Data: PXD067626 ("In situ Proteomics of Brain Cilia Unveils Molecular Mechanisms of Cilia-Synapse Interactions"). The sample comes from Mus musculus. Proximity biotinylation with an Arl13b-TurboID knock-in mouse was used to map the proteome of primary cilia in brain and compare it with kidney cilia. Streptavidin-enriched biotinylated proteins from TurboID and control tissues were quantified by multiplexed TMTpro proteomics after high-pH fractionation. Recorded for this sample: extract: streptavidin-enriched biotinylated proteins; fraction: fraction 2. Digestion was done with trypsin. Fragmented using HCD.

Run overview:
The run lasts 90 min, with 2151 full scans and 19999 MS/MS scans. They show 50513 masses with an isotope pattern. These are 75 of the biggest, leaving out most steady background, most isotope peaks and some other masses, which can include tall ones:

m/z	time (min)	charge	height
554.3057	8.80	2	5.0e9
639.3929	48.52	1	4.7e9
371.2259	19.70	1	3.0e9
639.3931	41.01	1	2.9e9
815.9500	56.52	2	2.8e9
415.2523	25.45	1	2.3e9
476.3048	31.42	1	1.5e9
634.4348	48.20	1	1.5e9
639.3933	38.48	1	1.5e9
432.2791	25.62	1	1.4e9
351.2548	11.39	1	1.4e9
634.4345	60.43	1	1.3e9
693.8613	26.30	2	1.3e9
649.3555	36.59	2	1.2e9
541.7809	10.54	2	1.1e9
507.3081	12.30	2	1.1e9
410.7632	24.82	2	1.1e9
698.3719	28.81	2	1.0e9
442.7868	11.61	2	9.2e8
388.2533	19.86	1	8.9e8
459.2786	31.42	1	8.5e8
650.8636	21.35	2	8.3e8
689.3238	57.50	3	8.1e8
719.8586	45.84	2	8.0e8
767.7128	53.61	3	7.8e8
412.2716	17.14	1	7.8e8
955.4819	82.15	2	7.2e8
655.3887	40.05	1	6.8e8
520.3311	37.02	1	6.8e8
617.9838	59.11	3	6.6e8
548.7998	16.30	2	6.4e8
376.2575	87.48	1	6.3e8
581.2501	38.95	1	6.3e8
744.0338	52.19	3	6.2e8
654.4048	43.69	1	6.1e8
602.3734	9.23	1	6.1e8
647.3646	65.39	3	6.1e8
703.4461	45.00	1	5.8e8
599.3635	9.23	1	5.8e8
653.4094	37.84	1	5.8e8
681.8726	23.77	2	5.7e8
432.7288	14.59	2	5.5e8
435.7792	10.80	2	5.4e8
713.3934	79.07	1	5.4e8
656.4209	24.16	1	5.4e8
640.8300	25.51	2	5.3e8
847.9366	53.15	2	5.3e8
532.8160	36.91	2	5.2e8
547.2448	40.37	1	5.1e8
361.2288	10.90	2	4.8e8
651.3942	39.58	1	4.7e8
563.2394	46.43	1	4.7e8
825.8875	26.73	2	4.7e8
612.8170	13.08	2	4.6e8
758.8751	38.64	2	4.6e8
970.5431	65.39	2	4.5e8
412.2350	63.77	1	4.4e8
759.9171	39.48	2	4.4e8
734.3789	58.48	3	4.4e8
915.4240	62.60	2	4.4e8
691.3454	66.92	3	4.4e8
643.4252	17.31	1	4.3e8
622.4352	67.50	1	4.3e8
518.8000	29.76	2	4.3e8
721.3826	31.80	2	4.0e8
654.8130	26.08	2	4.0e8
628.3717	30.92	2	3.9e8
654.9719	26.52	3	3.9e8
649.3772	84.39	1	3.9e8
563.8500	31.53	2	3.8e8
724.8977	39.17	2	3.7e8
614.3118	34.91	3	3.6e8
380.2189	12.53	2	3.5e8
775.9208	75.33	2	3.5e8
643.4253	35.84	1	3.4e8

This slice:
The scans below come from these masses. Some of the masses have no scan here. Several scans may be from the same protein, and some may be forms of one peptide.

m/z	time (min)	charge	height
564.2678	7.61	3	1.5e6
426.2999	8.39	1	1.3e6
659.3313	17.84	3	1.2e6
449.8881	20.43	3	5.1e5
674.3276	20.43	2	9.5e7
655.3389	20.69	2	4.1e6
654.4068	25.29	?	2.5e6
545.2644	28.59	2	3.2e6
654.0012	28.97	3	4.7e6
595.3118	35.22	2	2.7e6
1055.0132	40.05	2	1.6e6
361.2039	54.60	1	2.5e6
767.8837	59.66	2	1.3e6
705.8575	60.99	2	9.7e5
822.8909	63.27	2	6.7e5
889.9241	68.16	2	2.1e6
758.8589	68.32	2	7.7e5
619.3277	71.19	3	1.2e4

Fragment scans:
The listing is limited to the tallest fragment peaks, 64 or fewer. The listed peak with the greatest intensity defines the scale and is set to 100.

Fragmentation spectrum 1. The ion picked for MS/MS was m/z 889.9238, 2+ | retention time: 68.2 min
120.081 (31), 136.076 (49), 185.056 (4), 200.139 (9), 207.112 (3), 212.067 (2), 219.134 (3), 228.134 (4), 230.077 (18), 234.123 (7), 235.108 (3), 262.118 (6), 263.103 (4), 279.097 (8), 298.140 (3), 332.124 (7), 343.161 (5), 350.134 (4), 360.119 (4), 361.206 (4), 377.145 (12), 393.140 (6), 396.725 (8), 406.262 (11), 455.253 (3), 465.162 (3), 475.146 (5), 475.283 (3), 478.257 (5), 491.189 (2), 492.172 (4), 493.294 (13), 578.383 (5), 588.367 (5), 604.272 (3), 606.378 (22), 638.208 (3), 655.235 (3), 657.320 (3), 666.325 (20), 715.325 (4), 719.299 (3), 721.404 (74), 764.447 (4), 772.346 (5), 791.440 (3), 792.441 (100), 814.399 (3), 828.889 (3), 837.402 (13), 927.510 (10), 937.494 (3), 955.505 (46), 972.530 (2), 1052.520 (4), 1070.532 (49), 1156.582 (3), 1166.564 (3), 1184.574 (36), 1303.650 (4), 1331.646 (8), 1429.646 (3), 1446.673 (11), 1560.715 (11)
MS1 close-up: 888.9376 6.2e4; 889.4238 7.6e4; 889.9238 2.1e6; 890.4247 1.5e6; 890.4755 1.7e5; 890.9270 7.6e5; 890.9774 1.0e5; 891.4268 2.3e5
Peak identities: {"219.134": "y2", "406.262": "b1", "493.294": "b2", "606.378": "b3", "721.404": "b4", "792.441": "b5", "955.505": "b6", "1070.532": "b7", "1184.574": "b8", "1331.646": "b9", "1446.673": "b10", "1560.715": "b11", "475.283": "b2-H2O", "588.367": "b3-H2O", "937.494": "b6-H2O", "1052.520": "b7-H2O", "1166.564": "b8-H2O", "1429.646": "b10-NH3", "578.383": "a3", "764.447": "a5", "927.510": "a6", "1156.582": "a8", "1303.650": "a9", "200.139": "NI-CO internal", "207.112": "AY-CO internal", "228.134": "NI internal", "230.077": "DN internal", "234.123": "NF-CO internal", "235.108": "AY internal", "262.118": "NF internal", "263.103": "FD internal", "279.097": "YD internal", "343.161": "DNI internal", "350.134": "DAY internal", "377.145": "DNF internal", "393.140": "YDN internal", "465.162": "DAYD internal", "491.189": "NFDN internal", "492.172": "DNFD internal", "120.081": "imm(F)", "136.076": "imm(Y)"}
Best candidate: (+304.21)-TSIDAYDNFDNIS
Estimated confidence: 99%
Protein: Clathrin heavy chain 1 (Cltc, Q68FD5)

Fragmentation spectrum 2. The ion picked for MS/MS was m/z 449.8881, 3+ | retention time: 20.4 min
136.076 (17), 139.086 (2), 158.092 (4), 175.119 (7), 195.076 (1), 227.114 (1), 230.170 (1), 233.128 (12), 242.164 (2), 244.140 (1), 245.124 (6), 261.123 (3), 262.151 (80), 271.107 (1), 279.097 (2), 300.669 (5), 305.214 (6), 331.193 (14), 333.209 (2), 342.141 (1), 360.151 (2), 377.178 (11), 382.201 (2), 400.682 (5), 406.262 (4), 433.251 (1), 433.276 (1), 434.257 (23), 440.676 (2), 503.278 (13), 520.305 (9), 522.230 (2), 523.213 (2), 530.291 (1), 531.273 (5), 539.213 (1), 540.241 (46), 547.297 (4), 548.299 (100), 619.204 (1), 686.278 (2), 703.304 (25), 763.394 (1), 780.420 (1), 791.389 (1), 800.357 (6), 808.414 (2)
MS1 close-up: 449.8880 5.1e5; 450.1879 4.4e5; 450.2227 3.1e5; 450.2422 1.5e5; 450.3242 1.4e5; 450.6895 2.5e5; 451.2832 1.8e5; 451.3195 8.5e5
Peak identities: {"175.119": "y1", "262.151": "y2", "377.178": "y3", "540.241": "y4", "703.304": "y5", "800.357": "y6", "400.682": "y6++", "434.257": "b1", "548.299": "b2", "808.414": "b4", "158.092": "y1-NH3", "244.140": "y2-H2O", "245.124": "y2-NH3", "360.151": "y3-NH3", "522.230": "y4-H2O", "523.213": "y4-NH3", "686.278": "y5-NH3", "530.291": "b2-H2O", "531.273": "b2-NH3", "791.389": "b4-NH3", "406.262": "a1", "520.305": "a2", "780.420": "a4", "233.128": "PY-CO internal", "261.123": "PY internal", "279.097": "YD internal", "539.213": "PYYD internal", "136.076": "imm(Y)", "305.214": "tag ion"}
Best candidate: (+304.21)-ENPYYDSR
Estimated confidence: 99%
Protein: Clathrin heavy chain 1 (Cltc, Q68FD5)

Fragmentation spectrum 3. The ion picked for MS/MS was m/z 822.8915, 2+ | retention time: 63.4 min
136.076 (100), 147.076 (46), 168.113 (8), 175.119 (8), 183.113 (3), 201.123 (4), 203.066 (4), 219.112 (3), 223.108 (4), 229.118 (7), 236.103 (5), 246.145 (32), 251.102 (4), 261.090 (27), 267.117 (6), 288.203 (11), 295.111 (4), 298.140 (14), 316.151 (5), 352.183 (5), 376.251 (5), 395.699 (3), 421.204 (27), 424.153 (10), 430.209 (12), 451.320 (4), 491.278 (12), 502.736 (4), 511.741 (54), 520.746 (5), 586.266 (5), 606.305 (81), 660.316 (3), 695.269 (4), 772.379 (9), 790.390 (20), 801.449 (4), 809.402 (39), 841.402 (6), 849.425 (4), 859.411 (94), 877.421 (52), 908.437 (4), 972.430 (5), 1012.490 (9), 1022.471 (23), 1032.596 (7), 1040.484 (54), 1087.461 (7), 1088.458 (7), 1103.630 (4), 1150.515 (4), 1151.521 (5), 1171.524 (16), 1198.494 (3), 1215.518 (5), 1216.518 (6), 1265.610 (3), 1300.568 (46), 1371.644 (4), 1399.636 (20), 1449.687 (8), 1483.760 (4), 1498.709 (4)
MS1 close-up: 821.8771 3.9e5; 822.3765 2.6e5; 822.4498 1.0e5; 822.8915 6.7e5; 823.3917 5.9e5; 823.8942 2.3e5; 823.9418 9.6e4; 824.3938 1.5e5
Peak identities: {"147.076": "y1", "246.145": "y2", "376.251": "b1", "491.278": "b2", "606.305": "b3", "790.390": "b5", "877.421": "b6", "1040.484": "b7", "1171.524": "b8", "1300.568": "b9", "1399.636": "b10", "1498.709": "b11", "229.118": "y2-NH3", "772.379": "b5-H2O", "859.411": "b6-H2O", "1022.471": "b7-H2O", "849.425": "a6", "1012.490": "a7", "1371.644": "a10", "223.108": "SY-CO internal", "251.102": "SY internal", "261.090": "ME internal", "267.117": "YM-CO internal", "295.111": "YM internal", "424.153": "YME internal", "695.269": "PSSYME internal", "136.076": "imm(Y)"}
Best candidate: (+304.21)-ADDPSSYMEVVQ
Estimated confidence: 99%
Protein: Clathrin heavy chain 1 (Cltc, Q68FD5)

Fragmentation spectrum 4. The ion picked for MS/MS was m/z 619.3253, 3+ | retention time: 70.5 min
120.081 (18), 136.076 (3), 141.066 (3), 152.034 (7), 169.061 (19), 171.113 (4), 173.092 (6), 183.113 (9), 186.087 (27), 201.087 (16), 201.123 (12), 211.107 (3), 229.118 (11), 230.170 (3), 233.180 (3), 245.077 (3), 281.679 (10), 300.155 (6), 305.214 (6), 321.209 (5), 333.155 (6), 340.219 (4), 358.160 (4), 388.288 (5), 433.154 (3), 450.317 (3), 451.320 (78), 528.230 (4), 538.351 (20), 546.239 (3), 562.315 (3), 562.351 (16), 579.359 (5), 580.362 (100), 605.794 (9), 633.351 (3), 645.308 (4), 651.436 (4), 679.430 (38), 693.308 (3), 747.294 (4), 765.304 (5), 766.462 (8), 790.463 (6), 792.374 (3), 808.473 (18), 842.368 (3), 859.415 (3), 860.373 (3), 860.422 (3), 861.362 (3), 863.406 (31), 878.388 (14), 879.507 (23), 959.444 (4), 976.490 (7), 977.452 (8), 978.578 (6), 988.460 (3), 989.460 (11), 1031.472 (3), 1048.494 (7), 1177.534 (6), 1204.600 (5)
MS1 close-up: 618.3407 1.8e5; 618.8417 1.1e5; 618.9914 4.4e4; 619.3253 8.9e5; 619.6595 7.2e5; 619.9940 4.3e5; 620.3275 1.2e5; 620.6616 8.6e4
Peak identities: {"451.320": "y1", "580.362": "y2", "679.430": "y3", "340.219": "y3++", "808.473": "y4", "879.507": "y5", "978.578": "y6", "186.087": "b2", "333.155": "b3", "765.304": "b7", "878.388": "b8", "977.452": "b9", "1048.494": "b10", "1177.534": "b11", "562.351": "y2-H2O", "281.679": "y2-H2O++", "790.463": "y4-H2O", "169.061": "b2-NH3", "747.294": "b7-H2O", "860.373": "b8-H2O", "861.362": "b8-NH3", "959.444": "b9-H2O", "1031.472": "b10-NH3", "171.113": "VA internal", "173.092": "AE-CO internal", "201.087": "AE internal", "201.123": "EV-CO internal", "211.107": "EV-H2O internal", "229.118": "EV internal", "245.077": "DE internal", "300.155": "VAE internal", "358.160": "DEL internal", "433.154": "STDE internal", "120.081": "imm(F)", "305.214": "tag ion"}
Best candidate: GQFSTDELVAEVEK(+304.21)
Estimated confidence: 99%
Protein: Clathrin heavy chain 1 (Cltc, Q68FD5)

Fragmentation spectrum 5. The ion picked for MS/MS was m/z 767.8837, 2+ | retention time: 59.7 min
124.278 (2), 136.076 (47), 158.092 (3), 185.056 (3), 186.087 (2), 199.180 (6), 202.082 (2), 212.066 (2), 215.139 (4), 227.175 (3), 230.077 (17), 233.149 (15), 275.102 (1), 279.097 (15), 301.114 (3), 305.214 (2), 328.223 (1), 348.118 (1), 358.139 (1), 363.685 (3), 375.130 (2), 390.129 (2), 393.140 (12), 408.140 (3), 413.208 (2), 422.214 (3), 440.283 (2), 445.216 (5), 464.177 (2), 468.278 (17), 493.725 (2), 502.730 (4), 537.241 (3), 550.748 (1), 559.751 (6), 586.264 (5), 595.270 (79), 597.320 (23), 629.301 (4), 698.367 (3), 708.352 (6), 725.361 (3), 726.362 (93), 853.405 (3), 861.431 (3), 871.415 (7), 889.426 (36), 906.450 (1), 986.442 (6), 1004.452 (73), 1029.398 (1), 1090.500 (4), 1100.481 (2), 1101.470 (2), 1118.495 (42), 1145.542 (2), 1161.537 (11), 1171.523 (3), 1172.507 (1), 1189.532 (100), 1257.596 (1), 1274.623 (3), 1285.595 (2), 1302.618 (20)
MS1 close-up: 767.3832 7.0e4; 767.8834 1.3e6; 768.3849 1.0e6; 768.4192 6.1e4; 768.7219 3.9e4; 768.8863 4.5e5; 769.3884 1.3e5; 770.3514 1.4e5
Peak identities: {"233.149": "y2", "468.278": "b1", "597.320": "b2", "726.362": "b3", "889.426": "b4", "1004.452": "b5", "1118.495": "b6", "1189.532": "b7", "1302.618": "b8", "215.139": "y2-H2O", "328.223": "y3-H2O", "708.352": "b3-H2O", "871.415": "b4-H2O", "986.442": "b5-H2O", "1100.481": "b6-H2O", "1101.470": "b6-NH3", "1171.523": "b7-H2O", "1172.507": "b7-NH3", "1285.595": "b8-NH3", "440.283": "a1", "698.367": "a3", "861.431": "a4", "1090.500": "a6", "1161.537": "a7", "1274.623": "a8", "158.092": "NA-CO internal", "186.087": "NA internal", "199.180": "II-CO internal", "202.082": "DN-CO internal", "227.175": "II internal", "230.077": "DN internal", "279.097": "YD internal", "301.114": "DNA internal", "390.129": "EYD-H2O internal", "393.140": "YDN internal", "408.140": "EYD internal", "464.177": "YDNA internal", "136.076": "imm(Y)", "305.214": "tag ion"}
Best candidate: (+304.21)-YEEYDNAIIT
Estimated confidence: 99%
Protein: Clathrin heavy chain 1 (Cltc, Q68FD5)

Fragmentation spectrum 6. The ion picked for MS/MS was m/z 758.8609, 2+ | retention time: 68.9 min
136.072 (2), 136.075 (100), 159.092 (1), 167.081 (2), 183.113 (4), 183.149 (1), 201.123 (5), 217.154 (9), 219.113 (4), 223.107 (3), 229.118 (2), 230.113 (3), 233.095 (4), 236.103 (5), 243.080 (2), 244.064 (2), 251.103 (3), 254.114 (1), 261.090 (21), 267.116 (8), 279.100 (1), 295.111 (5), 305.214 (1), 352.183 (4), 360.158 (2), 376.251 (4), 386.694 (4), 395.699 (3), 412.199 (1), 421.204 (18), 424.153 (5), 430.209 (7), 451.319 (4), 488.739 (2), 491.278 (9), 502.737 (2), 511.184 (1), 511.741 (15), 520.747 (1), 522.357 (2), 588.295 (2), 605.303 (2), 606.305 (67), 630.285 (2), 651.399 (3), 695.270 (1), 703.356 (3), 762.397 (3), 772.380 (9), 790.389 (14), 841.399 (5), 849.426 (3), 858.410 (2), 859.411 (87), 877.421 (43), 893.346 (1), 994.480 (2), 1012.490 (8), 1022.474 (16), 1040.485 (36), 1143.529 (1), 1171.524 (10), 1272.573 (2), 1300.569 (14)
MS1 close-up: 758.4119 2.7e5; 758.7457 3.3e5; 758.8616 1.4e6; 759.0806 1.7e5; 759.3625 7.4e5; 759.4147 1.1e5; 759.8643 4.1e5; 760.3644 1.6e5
Against scan 3, the neutral mass is about 128.06 Da lighter. Recurring here: scan 3's b1, b2, b3, b5, b6, b7, b8 and b9.
Peak identities: {"217.154": "y2", "376.251": "b1", "491.278": "b2", "606.305": "b3", "703.356": "b4", "790.389": "b5", "877.421": "b6", "1040.485": "b7", "1171.524": "b8", "1300.569": "b9", "588.295": "b3-H2O", "772.380": "b5-H2O", "859.411": "b6-H2O", "1022.474": "b7-H2O", "762.397": "a5", "849.426": "a6", "1012.490": "a7", "1143.529": "a8", "1272.573": "a9", "201.123": "EV-CO internal", "223.107": "SY-CO internal", "229.118": "EV internal", "233.095": "ME-CO internal", "243.080": "ME-H2O internal", "251.103": "SY internal", "261.090": "ME internal", "267.116": "YM-CO internal", "295.111": "YM internal", "360.158": "MEV internal", "424.153": "YME internal", "511.184": "SYME internal", "695.270": "PSSYME internal", "136.075": "imm(Y)", "305.214": "tag ion"}
Best candidate: (+304.21)-ADDPSSYMEVV
Estimated confidence: 99%
Protein: Clathrin heavy chain 1 (Cltc, Q68FD5)

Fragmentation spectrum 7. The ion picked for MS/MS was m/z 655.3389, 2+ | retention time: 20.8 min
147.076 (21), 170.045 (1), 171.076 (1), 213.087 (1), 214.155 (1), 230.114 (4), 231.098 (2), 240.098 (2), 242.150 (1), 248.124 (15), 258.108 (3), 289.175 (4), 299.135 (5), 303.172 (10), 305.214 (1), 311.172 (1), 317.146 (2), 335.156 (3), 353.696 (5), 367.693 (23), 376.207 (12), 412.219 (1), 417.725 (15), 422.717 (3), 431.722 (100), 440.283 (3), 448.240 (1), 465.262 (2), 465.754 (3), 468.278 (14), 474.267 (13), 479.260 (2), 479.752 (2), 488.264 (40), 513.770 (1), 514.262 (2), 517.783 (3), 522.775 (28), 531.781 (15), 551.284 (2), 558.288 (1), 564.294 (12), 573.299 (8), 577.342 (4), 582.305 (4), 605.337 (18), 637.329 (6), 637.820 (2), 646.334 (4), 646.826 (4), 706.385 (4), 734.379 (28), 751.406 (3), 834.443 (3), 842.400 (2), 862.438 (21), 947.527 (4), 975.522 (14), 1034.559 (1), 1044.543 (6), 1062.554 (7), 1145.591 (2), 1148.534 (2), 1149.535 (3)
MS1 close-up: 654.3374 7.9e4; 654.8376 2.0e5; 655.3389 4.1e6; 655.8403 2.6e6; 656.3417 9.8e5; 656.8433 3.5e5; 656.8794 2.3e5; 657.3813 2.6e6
Peak identities: {"147.076": "y1", "248.124": "y2", "335.156": "y3", "448.240": "y4", "842.400": "y7", "468.278": "b1", "605.337": "b2", "734.379": "b3", "862.438": "b4", "431.722": "b4++", "975.522": "b5", "488.264": "b5++", "1062.554": "b6", "531.781": "b6++", "582.305": "b7++", "230.114": "y2-H2O", "231.098": "y2-NH3", "317.146": "y3-H2O", "558.288": "y5-H2O", "422.717": "b4-H2O++", "479.260": "b5-H2O++", "479.752": "b5-NH3++", "1044.543": "b6-H2O", "522.775": "b6-H2O++", "1145.591": "b7-H2O", "573.299": "b7-H2O++", "440.283": "a1", "577.342": "a2", "706.385": "a3", "834.443": "a4", "947.527": "a5", "1034.559": "a6", "646.334": "prec-H2O++", "646.826": "prec-NH3++", "214.155": "QL-CO internal", "240.098": "EQ-H2O internal", "242.150": "QL internal", "258.108": "EQ internal", "305.214": "tag ion"}
Best candidate: (+304.21)-YHEQLSTQ
Estimated confidence: 99%
Protein: Clathrin heavy chain 1 (Cltc, Q68FD5)

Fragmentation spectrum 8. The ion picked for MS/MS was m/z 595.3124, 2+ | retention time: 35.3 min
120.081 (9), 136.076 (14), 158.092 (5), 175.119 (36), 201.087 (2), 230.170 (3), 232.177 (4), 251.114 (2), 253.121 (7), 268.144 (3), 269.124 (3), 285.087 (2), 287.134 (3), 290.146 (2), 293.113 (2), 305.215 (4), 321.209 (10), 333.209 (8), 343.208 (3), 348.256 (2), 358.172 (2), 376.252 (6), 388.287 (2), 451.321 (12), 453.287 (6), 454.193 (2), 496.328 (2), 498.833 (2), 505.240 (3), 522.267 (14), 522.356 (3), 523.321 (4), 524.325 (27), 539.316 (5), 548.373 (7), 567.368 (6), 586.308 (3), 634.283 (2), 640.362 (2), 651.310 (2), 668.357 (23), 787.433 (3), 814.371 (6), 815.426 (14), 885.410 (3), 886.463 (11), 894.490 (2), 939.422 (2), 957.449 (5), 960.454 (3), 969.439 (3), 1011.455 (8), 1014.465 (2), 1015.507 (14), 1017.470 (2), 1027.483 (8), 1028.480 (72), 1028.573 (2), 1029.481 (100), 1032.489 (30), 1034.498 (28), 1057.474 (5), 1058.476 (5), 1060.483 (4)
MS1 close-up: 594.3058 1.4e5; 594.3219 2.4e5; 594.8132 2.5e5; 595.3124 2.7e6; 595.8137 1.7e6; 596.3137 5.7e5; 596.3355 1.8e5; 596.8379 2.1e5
Peak identities: {"175.119": "y1", "522.267": "y4", "651.310": "y5", "814.371": "y6", "376.252": "b1", "539.316": "b2", "668.357": "b3", "815.426": "b4", "886.463": "b5", "1015.507": "b6", "158.092": "y1-NH3", "287.134": "y2-NH3", "358.172": "y3-NH3", "505.240": "y4-NH3", "253.121": "y4-NH3++", "634.283": "y5-NH3", "348.256": "a1", "640.362": "a3", "787.433": "a4", "586.308": "prec-H2O++", "120.081": "imm(F)", "136.076": "imm(Y)", "305.215": "tag ion"}
Best candidate: (+304.21)-AYEFAER
Estimated confidence: 99%
Protein: Clathrin heavy chain 1 (Cltc, Q68FD5)

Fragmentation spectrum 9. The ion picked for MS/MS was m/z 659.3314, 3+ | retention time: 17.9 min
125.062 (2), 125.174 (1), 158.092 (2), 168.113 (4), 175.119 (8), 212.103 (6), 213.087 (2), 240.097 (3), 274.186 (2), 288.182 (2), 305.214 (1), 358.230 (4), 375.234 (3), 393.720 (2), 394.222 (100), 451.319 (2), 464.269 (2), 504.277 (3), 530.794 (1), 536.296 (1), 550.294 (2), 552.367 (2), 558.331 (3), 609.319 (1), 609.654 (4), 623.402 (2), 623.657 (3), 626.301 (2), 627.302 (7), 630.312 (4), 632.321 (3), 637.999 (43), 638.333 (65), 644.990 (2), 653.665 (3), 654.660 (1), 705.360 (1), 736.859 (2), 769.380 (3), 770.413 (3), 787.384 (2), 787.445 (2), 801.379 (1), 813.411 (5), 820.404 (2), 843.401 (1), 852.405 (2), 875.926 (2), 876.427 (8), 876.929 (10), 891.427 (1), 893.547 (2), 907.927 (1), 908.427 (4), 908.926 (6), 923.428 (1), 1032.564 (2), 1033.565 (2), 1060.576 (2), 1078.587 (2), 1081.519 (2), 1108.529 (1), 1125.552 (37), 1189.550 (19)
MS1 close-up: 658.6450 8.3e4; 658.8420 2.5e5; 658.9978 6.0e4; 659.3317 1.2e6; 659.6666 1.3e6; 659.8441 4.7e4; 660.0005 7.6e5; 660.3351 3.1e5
Peak identities: {"175.119": "y1", "274.186": "y2", "375.234": "y3", "504.277": "y4", "1189.550": "y10", "288.182": "b2++", "787.445": "b4", "394.222": "b4++", "550.294": "b7++", "736.859": "b10++", "801.379": "b11++", "158.092": "y1-NH3", "813.411": "y7-CH4SO", "1125.552": "y10-CH4SO", "558.331": "b2-NH3", "770.413": "b4-NH3", "637.999": "prec-CH4SO+++", "305.214": "tag ion", "638.333": "prec-CH4SO+++ 13C"}
Best candidate: (+304.21)-NRPDPNTPM(+15.99)EETVR
Estimated confidence: 98%
Protein: Voltage-gated potassium channel subunit beta-2 (Kcnab2, P62482)

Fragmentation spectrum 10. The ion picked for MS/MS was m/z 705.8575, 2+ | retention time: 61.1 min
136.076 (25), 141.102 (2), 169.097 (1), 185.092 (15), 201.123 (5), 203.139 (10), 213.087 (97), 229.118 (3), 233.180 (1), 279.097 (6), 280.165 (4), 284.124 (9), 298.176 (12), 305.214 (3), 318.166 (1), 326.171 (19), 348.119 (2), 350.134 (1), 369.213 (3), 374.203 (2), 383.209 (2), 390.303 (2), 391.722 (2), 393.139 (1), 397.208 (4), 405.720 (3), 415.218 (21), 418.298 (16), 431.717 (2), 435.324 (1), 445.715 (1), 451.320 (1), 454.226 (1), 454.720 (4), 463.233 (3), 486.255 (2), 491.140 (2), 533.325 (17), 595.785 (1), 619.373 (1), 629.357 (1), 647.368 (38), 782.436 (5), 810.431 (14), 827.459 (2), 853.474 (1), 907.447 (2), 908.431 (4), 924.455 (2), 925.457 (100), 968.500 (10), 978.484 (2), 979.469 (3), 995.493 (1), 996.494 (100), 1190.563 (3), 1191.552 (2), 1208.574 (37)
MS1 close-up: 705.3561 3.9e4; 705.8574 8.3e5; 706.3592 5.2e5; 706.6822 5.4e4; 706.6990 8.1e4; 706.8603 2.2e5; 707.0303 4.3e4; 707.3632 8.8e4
Peak identities: {"203.139": "y2", "318.166": "y3", "415.218": "y4", "486.255": "y5", "418.298": "b1", "533.325": "b2", "647.368": "b3", "810.431": "b4", "925.457": "b5", "996.494": "b6", "1208.574": "b8", "397.208": "y4-H2O", "629.357": "b3-H2O", "907.447": "b5-H2O", "908.431": "b5-NH3", "978.484": "b6-H2O", "979.469": "b6-NH3", "1190.563": "b8-H2O", "1191.552": "b8-NH3", "390.303": "a1", "619.373": "a3", "782.436": "a4", "968.500": "a6", "141.102": "AP-CO internal", "169.097": "AP internal", "185.092": "PD-CO internal", "201.123": "DI-CO internal", "213.087": "PD internal", "229.118": "DI internal", "279.097": "YD internal", "284.124": "DAP internal", "326.171": "PDI internal", "350.134": "YDA internal", "393.139": "DNY internal", "136.076": "imm(Y)", "305.214": "tag ion"}
Best candidate: (+304.21)-LDNYDAPDIA
Estimated confidence: 99%
Protein: Clathrin heavy chain 1 (Cltc, Q68FD5)

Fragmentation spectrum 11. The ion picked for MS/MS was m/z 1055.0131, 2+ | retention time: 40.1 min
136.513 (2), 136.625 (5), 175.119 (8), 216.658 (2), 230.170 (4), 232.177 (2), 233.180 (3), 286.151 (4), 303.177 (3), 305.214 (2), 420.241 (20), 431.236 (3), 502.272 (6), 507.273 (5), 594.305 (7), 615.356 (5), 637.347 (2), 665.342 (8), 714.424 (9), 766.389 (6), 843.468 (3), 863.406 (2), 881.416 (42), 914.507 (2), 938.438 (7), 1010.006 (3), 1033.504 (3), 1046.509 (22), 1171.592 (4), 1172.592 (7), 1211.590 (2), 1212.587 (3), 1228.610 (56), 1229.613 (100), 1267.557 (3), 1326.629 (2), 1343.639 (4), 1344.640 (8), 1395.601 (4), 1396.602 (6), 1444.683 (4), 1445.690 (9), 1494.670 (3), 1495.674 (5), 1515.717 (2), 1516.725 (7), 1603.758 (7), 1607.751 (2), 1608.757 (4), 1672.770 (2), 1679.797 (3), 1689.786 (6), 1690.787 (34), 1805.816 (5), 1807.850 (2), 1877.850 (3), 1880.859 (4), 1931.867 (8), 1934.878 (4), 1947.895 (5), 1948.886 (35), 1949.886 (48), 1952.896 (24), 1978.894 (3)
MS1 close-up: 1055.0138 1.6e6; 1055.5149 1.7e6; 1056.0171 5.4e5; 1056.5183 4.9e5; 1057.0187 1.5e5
Peak identities: {"175.119": "y1", "303.177": "y2", "431.236": "y3", "502.272": "y4", "615.356": "y5", "714.424": "y6", "843.468": "y7", "914.507": "y8", "1171.592": "y10", "1228.610": "y11", "1343.639": "y12", "1444.683": "y13", "1515.717": "y14", "1689.786": "y16", "420.241": "b1", "507.273": "b2", "594.305": "b3", "665.342": "b4", "766.389": "b5", "881.416": "b6", "938.438": "b7", "1395.601": "b11", "1494.670": "b12", "1607.751": "b13", "286.151": "y2-NH3", "1211.590": "y11-NH3", "1672.770": "y16-NH3", "863.406": "b6-H2O", "637.347": "a4", "1046.509": "prec-NH3++", "305.214": "tag ion", "1396.602": "b11 13C", "1495.674": "b12 13C"}
Best candidate: (+304.21)-DSSATDGPC(+57.02)AEVLAQQR
Estimated confidence: 99%
Protein: RasGAP-activating-like protein 1 (Rasal1, Q9Z268)

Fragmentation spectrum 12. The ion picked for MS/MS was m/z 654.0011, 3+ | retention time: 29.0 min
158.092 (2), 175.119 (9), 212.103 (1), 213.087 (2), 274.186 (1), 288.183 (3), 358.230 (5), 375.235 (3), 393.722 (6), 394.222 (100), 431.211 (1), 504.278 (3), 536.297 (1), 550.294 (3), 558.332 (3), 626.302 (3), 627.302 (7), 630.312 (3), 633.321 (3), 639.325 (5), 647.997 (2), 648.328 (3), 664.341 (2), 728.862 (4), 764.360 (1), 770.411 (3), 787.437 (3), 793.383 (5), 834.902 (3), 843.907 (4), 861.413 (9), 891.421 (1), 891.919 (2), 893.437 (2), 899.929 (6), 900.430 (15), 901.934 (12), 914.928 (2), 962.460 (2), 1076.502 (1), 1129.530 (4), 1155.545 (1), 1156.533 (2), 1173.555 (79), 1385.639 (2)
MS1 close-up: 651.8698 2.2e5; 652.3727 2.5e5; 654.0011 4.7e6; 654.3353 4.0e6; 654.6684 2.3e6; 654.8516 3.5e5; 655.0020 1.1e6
Relative to scan 9, the neutral mass is about 15.99 Da lighter. Shared peaks include that scan's b2++, b4, b4++, b7++, y1, y2, y3 and y4. Moved by the same mass, divided by the ion's charge: scan 9's b10++ to 728.862, b11++ to 793.383, y10 to 1173.555.
Peak identities: {"175.119": "y1", "274.186": "y2", "375.235": "y3", "504.278": "y4", "633.321": "y5", "764.360": "y6", "861.413": "y7", "431.211": "y7++", "962.460": "y8", "1076.502": "y9", "1173.555": "y10", "1385.639": "y12", "288.183": "b2++", "787.437": "b4", "394.222": "b4++", "550.294": "b7++", "664.341": "b9++", "728.862": "b10++", "793.383": "b11++", "843.907": "b12++", "893.437": "b13++", "158.092": "y1-NH3", "1155.545": "y10-H2O", "1156.533": "y10-NH3", "558.332": "b2-NH3", "770.411": "b4-NH3", "834.902": "b12-H2O++", "647.997": "prec-H2O+++", "648.328": "prec-NH3+++", "212.103": "PN internal", "213.087": "PD internal"}
Best candidate: (+304.21)-NRPDPNTPMEETVR
Estimated confidence: 99%
Protein: Voltage-gated potassium channel subunit beta-2 (Kcnab2, P62482)

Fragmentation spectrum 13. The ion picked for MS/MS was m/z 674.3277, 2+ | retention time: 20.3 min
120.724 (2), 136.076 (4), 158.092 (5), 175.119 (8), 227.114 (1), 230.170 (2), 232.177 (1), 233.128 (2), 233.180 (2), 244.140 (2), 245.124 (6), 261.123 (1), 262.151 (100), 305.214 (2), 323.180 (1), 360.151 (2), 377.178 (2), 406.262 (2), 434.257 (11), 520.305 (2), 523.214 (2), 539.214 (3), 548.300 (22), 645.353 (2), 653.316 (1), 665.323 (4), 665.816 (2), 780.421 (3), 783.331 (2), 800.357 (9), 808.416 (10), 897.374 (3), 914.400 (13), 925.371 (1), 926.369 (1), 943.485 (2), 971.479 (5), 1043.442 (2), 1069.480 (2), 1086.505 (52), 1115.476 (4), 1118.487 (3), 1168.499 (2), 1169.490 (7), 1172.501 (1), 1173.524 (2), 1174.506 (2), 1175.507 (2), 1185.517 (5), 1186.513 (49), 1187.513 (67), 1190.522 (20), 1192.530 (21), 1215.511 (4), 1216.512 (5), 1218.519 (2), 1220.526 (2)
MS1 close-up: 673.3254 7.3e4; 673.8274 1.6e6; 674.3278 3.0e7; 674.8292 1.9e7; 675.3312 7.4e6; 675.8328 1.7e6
Same neutral mass as scan 2, in a different charge state and at about the same time. The peaks in common include scan 2's b1, b2, b4, y1, y2, y3 and y6.
Peak identities: {"175.119": "y1", "262.151": "y2", "377.178": "y3", "800.357": "y6", "914.400": "y7", "434.257": "b1", "548.300": "b2", "645.353": "b3", "808.416": "b4", "971.479": "b5", "1086.505": "b6", "158.092": "y1-NH3", "244.140": "y2-H2O", "245.124": "y2-NH3", "360.151": "y3-NH3", "523.214": "y4-NH3", "783.331": "y6-NH3", "897.374": "y7-NH3", "1069.480": "b6-NH3", "406.262": "a1", "520.305": "a2", "780.421": "a4", "943.485": "a5", "665.323": "prec-H2O++", "665.816": "prec-NH3++", "233.128": "PY-CO internal", "261.123": "PY internal", "539.214": "PYYD internal", "136.076": "imm(Y)", "305.214": "tag ion"}
Best candidate: (+304.21)-ENPYYDSR
Estimated confidence: 99%
Protein: Clathrin heavy chain 1 (Cltc, Q68FD5)

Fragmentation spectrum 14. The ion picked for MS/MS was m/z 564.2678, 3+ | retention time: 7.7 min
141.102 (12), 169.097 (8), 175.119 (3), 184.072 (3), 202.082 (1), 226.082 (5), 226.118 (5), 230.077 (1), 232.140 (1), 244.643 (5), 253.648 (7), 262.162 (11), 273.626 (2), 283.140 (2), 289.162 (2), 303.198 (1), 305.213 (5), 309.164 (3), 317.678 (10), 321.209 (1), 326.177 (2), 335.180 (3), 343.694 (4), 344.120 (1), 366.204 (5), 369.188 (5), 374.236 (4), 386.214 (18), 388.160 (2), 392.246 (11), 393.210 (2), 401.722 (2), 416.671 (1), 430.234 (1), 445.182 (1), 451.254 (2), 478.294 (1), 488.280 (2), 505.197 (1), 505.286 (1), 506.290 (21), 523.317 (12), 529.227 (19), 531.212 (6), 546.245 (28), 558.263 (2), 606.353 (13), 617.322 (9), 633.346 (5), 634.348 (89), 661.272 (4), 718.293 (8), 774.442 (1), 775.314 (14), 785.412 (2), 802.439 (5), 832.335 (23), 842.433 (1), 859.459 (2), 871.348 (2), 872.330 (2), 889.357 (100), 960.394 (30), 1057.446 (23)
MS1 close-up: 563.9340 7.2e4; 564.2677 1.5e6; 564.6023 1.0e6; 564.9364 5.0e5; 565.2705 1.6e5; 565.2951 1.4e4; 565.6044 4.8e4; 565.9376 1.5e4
Peak identities: {"175.119": "y1", "232.140": "y2", "289.162": "y3", "386.214": "y4", "546.245": "y5", "273.626": "y5++", "661.272": "y6", "718.293": "y7", "775.314": "y8", "388.160": "y8++", "832.335": "y9", "416.671": "y9++", "889.357": "y10", "445.182": "y10++", "960.394": "y11", "1057.446": "y12", "529.227": "y12++", "392.246": "b1", "506.290": "b2", "634.348": "b3", "802.439": "b5", "859.459": "b6", "369.188": "y4-NH3", "871.348": "y10-H2O", "872.330": "y10-NH3", "488.280": "b2-H2O", "617.322": "b3-NH3", "785.412": "b5-NH3", "842.433": "b6-NH3", "478.294": "a2", "606.353": "a3", "774.442": "a5", "558.263": "prec-H2O+++", "141.102": "PA-CO internal", "169.097": "PA internal", "226.118": "QP internal", "230.077": "GGD internal", "283.140": "PAGG internal", "305.213": "tag ion"}
Best candidate: (+304.21)-SNQPAGGGGDC(+57.02)PGGR
Estimated confidence: 99%
Protein: Tomoregulin-1 (Tmeff1, Q6PFE7)

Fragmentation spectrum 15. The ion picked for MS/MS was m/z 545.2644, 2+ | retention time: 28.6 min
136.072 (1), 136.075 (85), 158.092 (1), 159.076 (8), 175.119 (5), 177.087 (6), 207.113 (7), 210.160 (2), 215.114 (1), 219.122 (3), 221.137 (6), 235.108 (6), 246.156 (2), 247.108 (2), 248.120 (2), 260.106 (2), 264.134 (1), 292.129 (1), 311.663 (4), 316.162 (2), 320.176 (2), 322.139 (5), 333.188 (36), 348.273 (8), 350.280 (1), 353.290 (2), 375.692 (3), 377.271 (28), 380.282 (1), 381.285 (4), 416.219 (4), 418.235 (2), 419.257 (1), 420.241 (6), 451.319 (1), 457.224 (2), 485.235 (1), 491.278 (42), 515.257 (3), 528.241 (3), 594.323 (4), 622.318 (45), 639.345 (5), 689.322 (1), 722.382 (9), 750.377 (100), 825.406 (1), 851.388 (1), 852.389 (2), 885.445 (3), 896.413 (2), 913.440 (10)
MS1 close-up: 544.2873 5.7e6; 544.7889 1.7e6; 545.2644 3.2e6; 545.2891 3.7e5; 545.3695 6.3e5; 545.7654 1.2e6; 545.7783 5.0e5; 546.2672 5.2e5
Peak identities: {"177.087": "y2", "420.241": "b1", "491.278": "b2", "622.318": "b3", "750.377": "b4", "913.440": "b5", "159.076": "y2-H2O", "322.139": "y3-H2O", "896.413": "b5-NH3", "594.323": "a3", "722.382": "a4", "885.445": "a5", "207.113": "YA-CO internal", "235.108": "YA internal", "260.106": "MQ internal", "264.134": "QY-CO internal", "292.129": "QY internal", "136.075": "imm(Y)"}
Best candidate: (+304.21)-DAMQYAS
Estimated confidence: 95%
Protein: Clathrin heavy chain 1 (Cltc, Q68FD5)

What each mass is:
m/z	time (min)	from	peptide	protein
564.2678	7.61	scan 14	(+304.21)-SNQPAGGGGDC(+57.02)PGGR	Tmeff1
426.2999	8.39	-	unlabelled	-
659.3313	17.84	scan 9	(+304.21)-NRPDPNTPM(+15.99)EETVR	Kcnab2
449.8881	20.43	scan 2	(+304.21)-ENPYYDSR	Cltc
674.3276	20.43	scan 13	(+304.21)-ENPYYDSR	Cltc
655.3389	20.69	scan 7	(+304.21)-YHEQLSTQ	Cltc
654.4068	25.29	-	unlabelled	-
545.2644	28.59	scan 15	(+304.21)-DAMQYAS	Cltc
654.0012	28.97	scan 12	(+304.21)-NRPDPNTPMEETVR	Kcnab2
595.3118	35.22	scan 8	(+304.21)-AYEFAER	Cltc
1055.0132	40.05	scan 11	(+304.21)-DSSATDGPC(+57.02)AEVLAQQR	Rasal1
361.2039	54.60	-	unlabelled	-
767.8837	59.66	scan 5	(+304.21)-YEEYDNAIIT	Cltc
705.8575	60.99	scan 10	(+304.21)-LDNYDAPDIA	Cltc
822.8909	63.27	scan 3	(+304.21)-ADDPSSYMEVVQ	Cltc
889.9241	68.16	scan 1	(+304.21)-TSIDAYDNFDNIS	Cltc
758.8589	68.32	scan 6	(+304.21)-ADDPSSYMEVV	Cltc
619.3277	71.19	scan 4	GQFSTDELVAEVEK(+304.21)	Cltc

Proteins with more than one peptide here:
- Scans 1, 2, 3, 4, 5, 6, 7, 8, 10, 13 and 15: 10 peptides of Clathrin heavy chain 1 (Cltc, Q68FD5). These scans cover residues 689-696, 838-851, 896-903, 1047-1056, 1095-1101, 1131-1142, 1368-1377, 1482-1494 and 1536-1542 of its 1675 residues.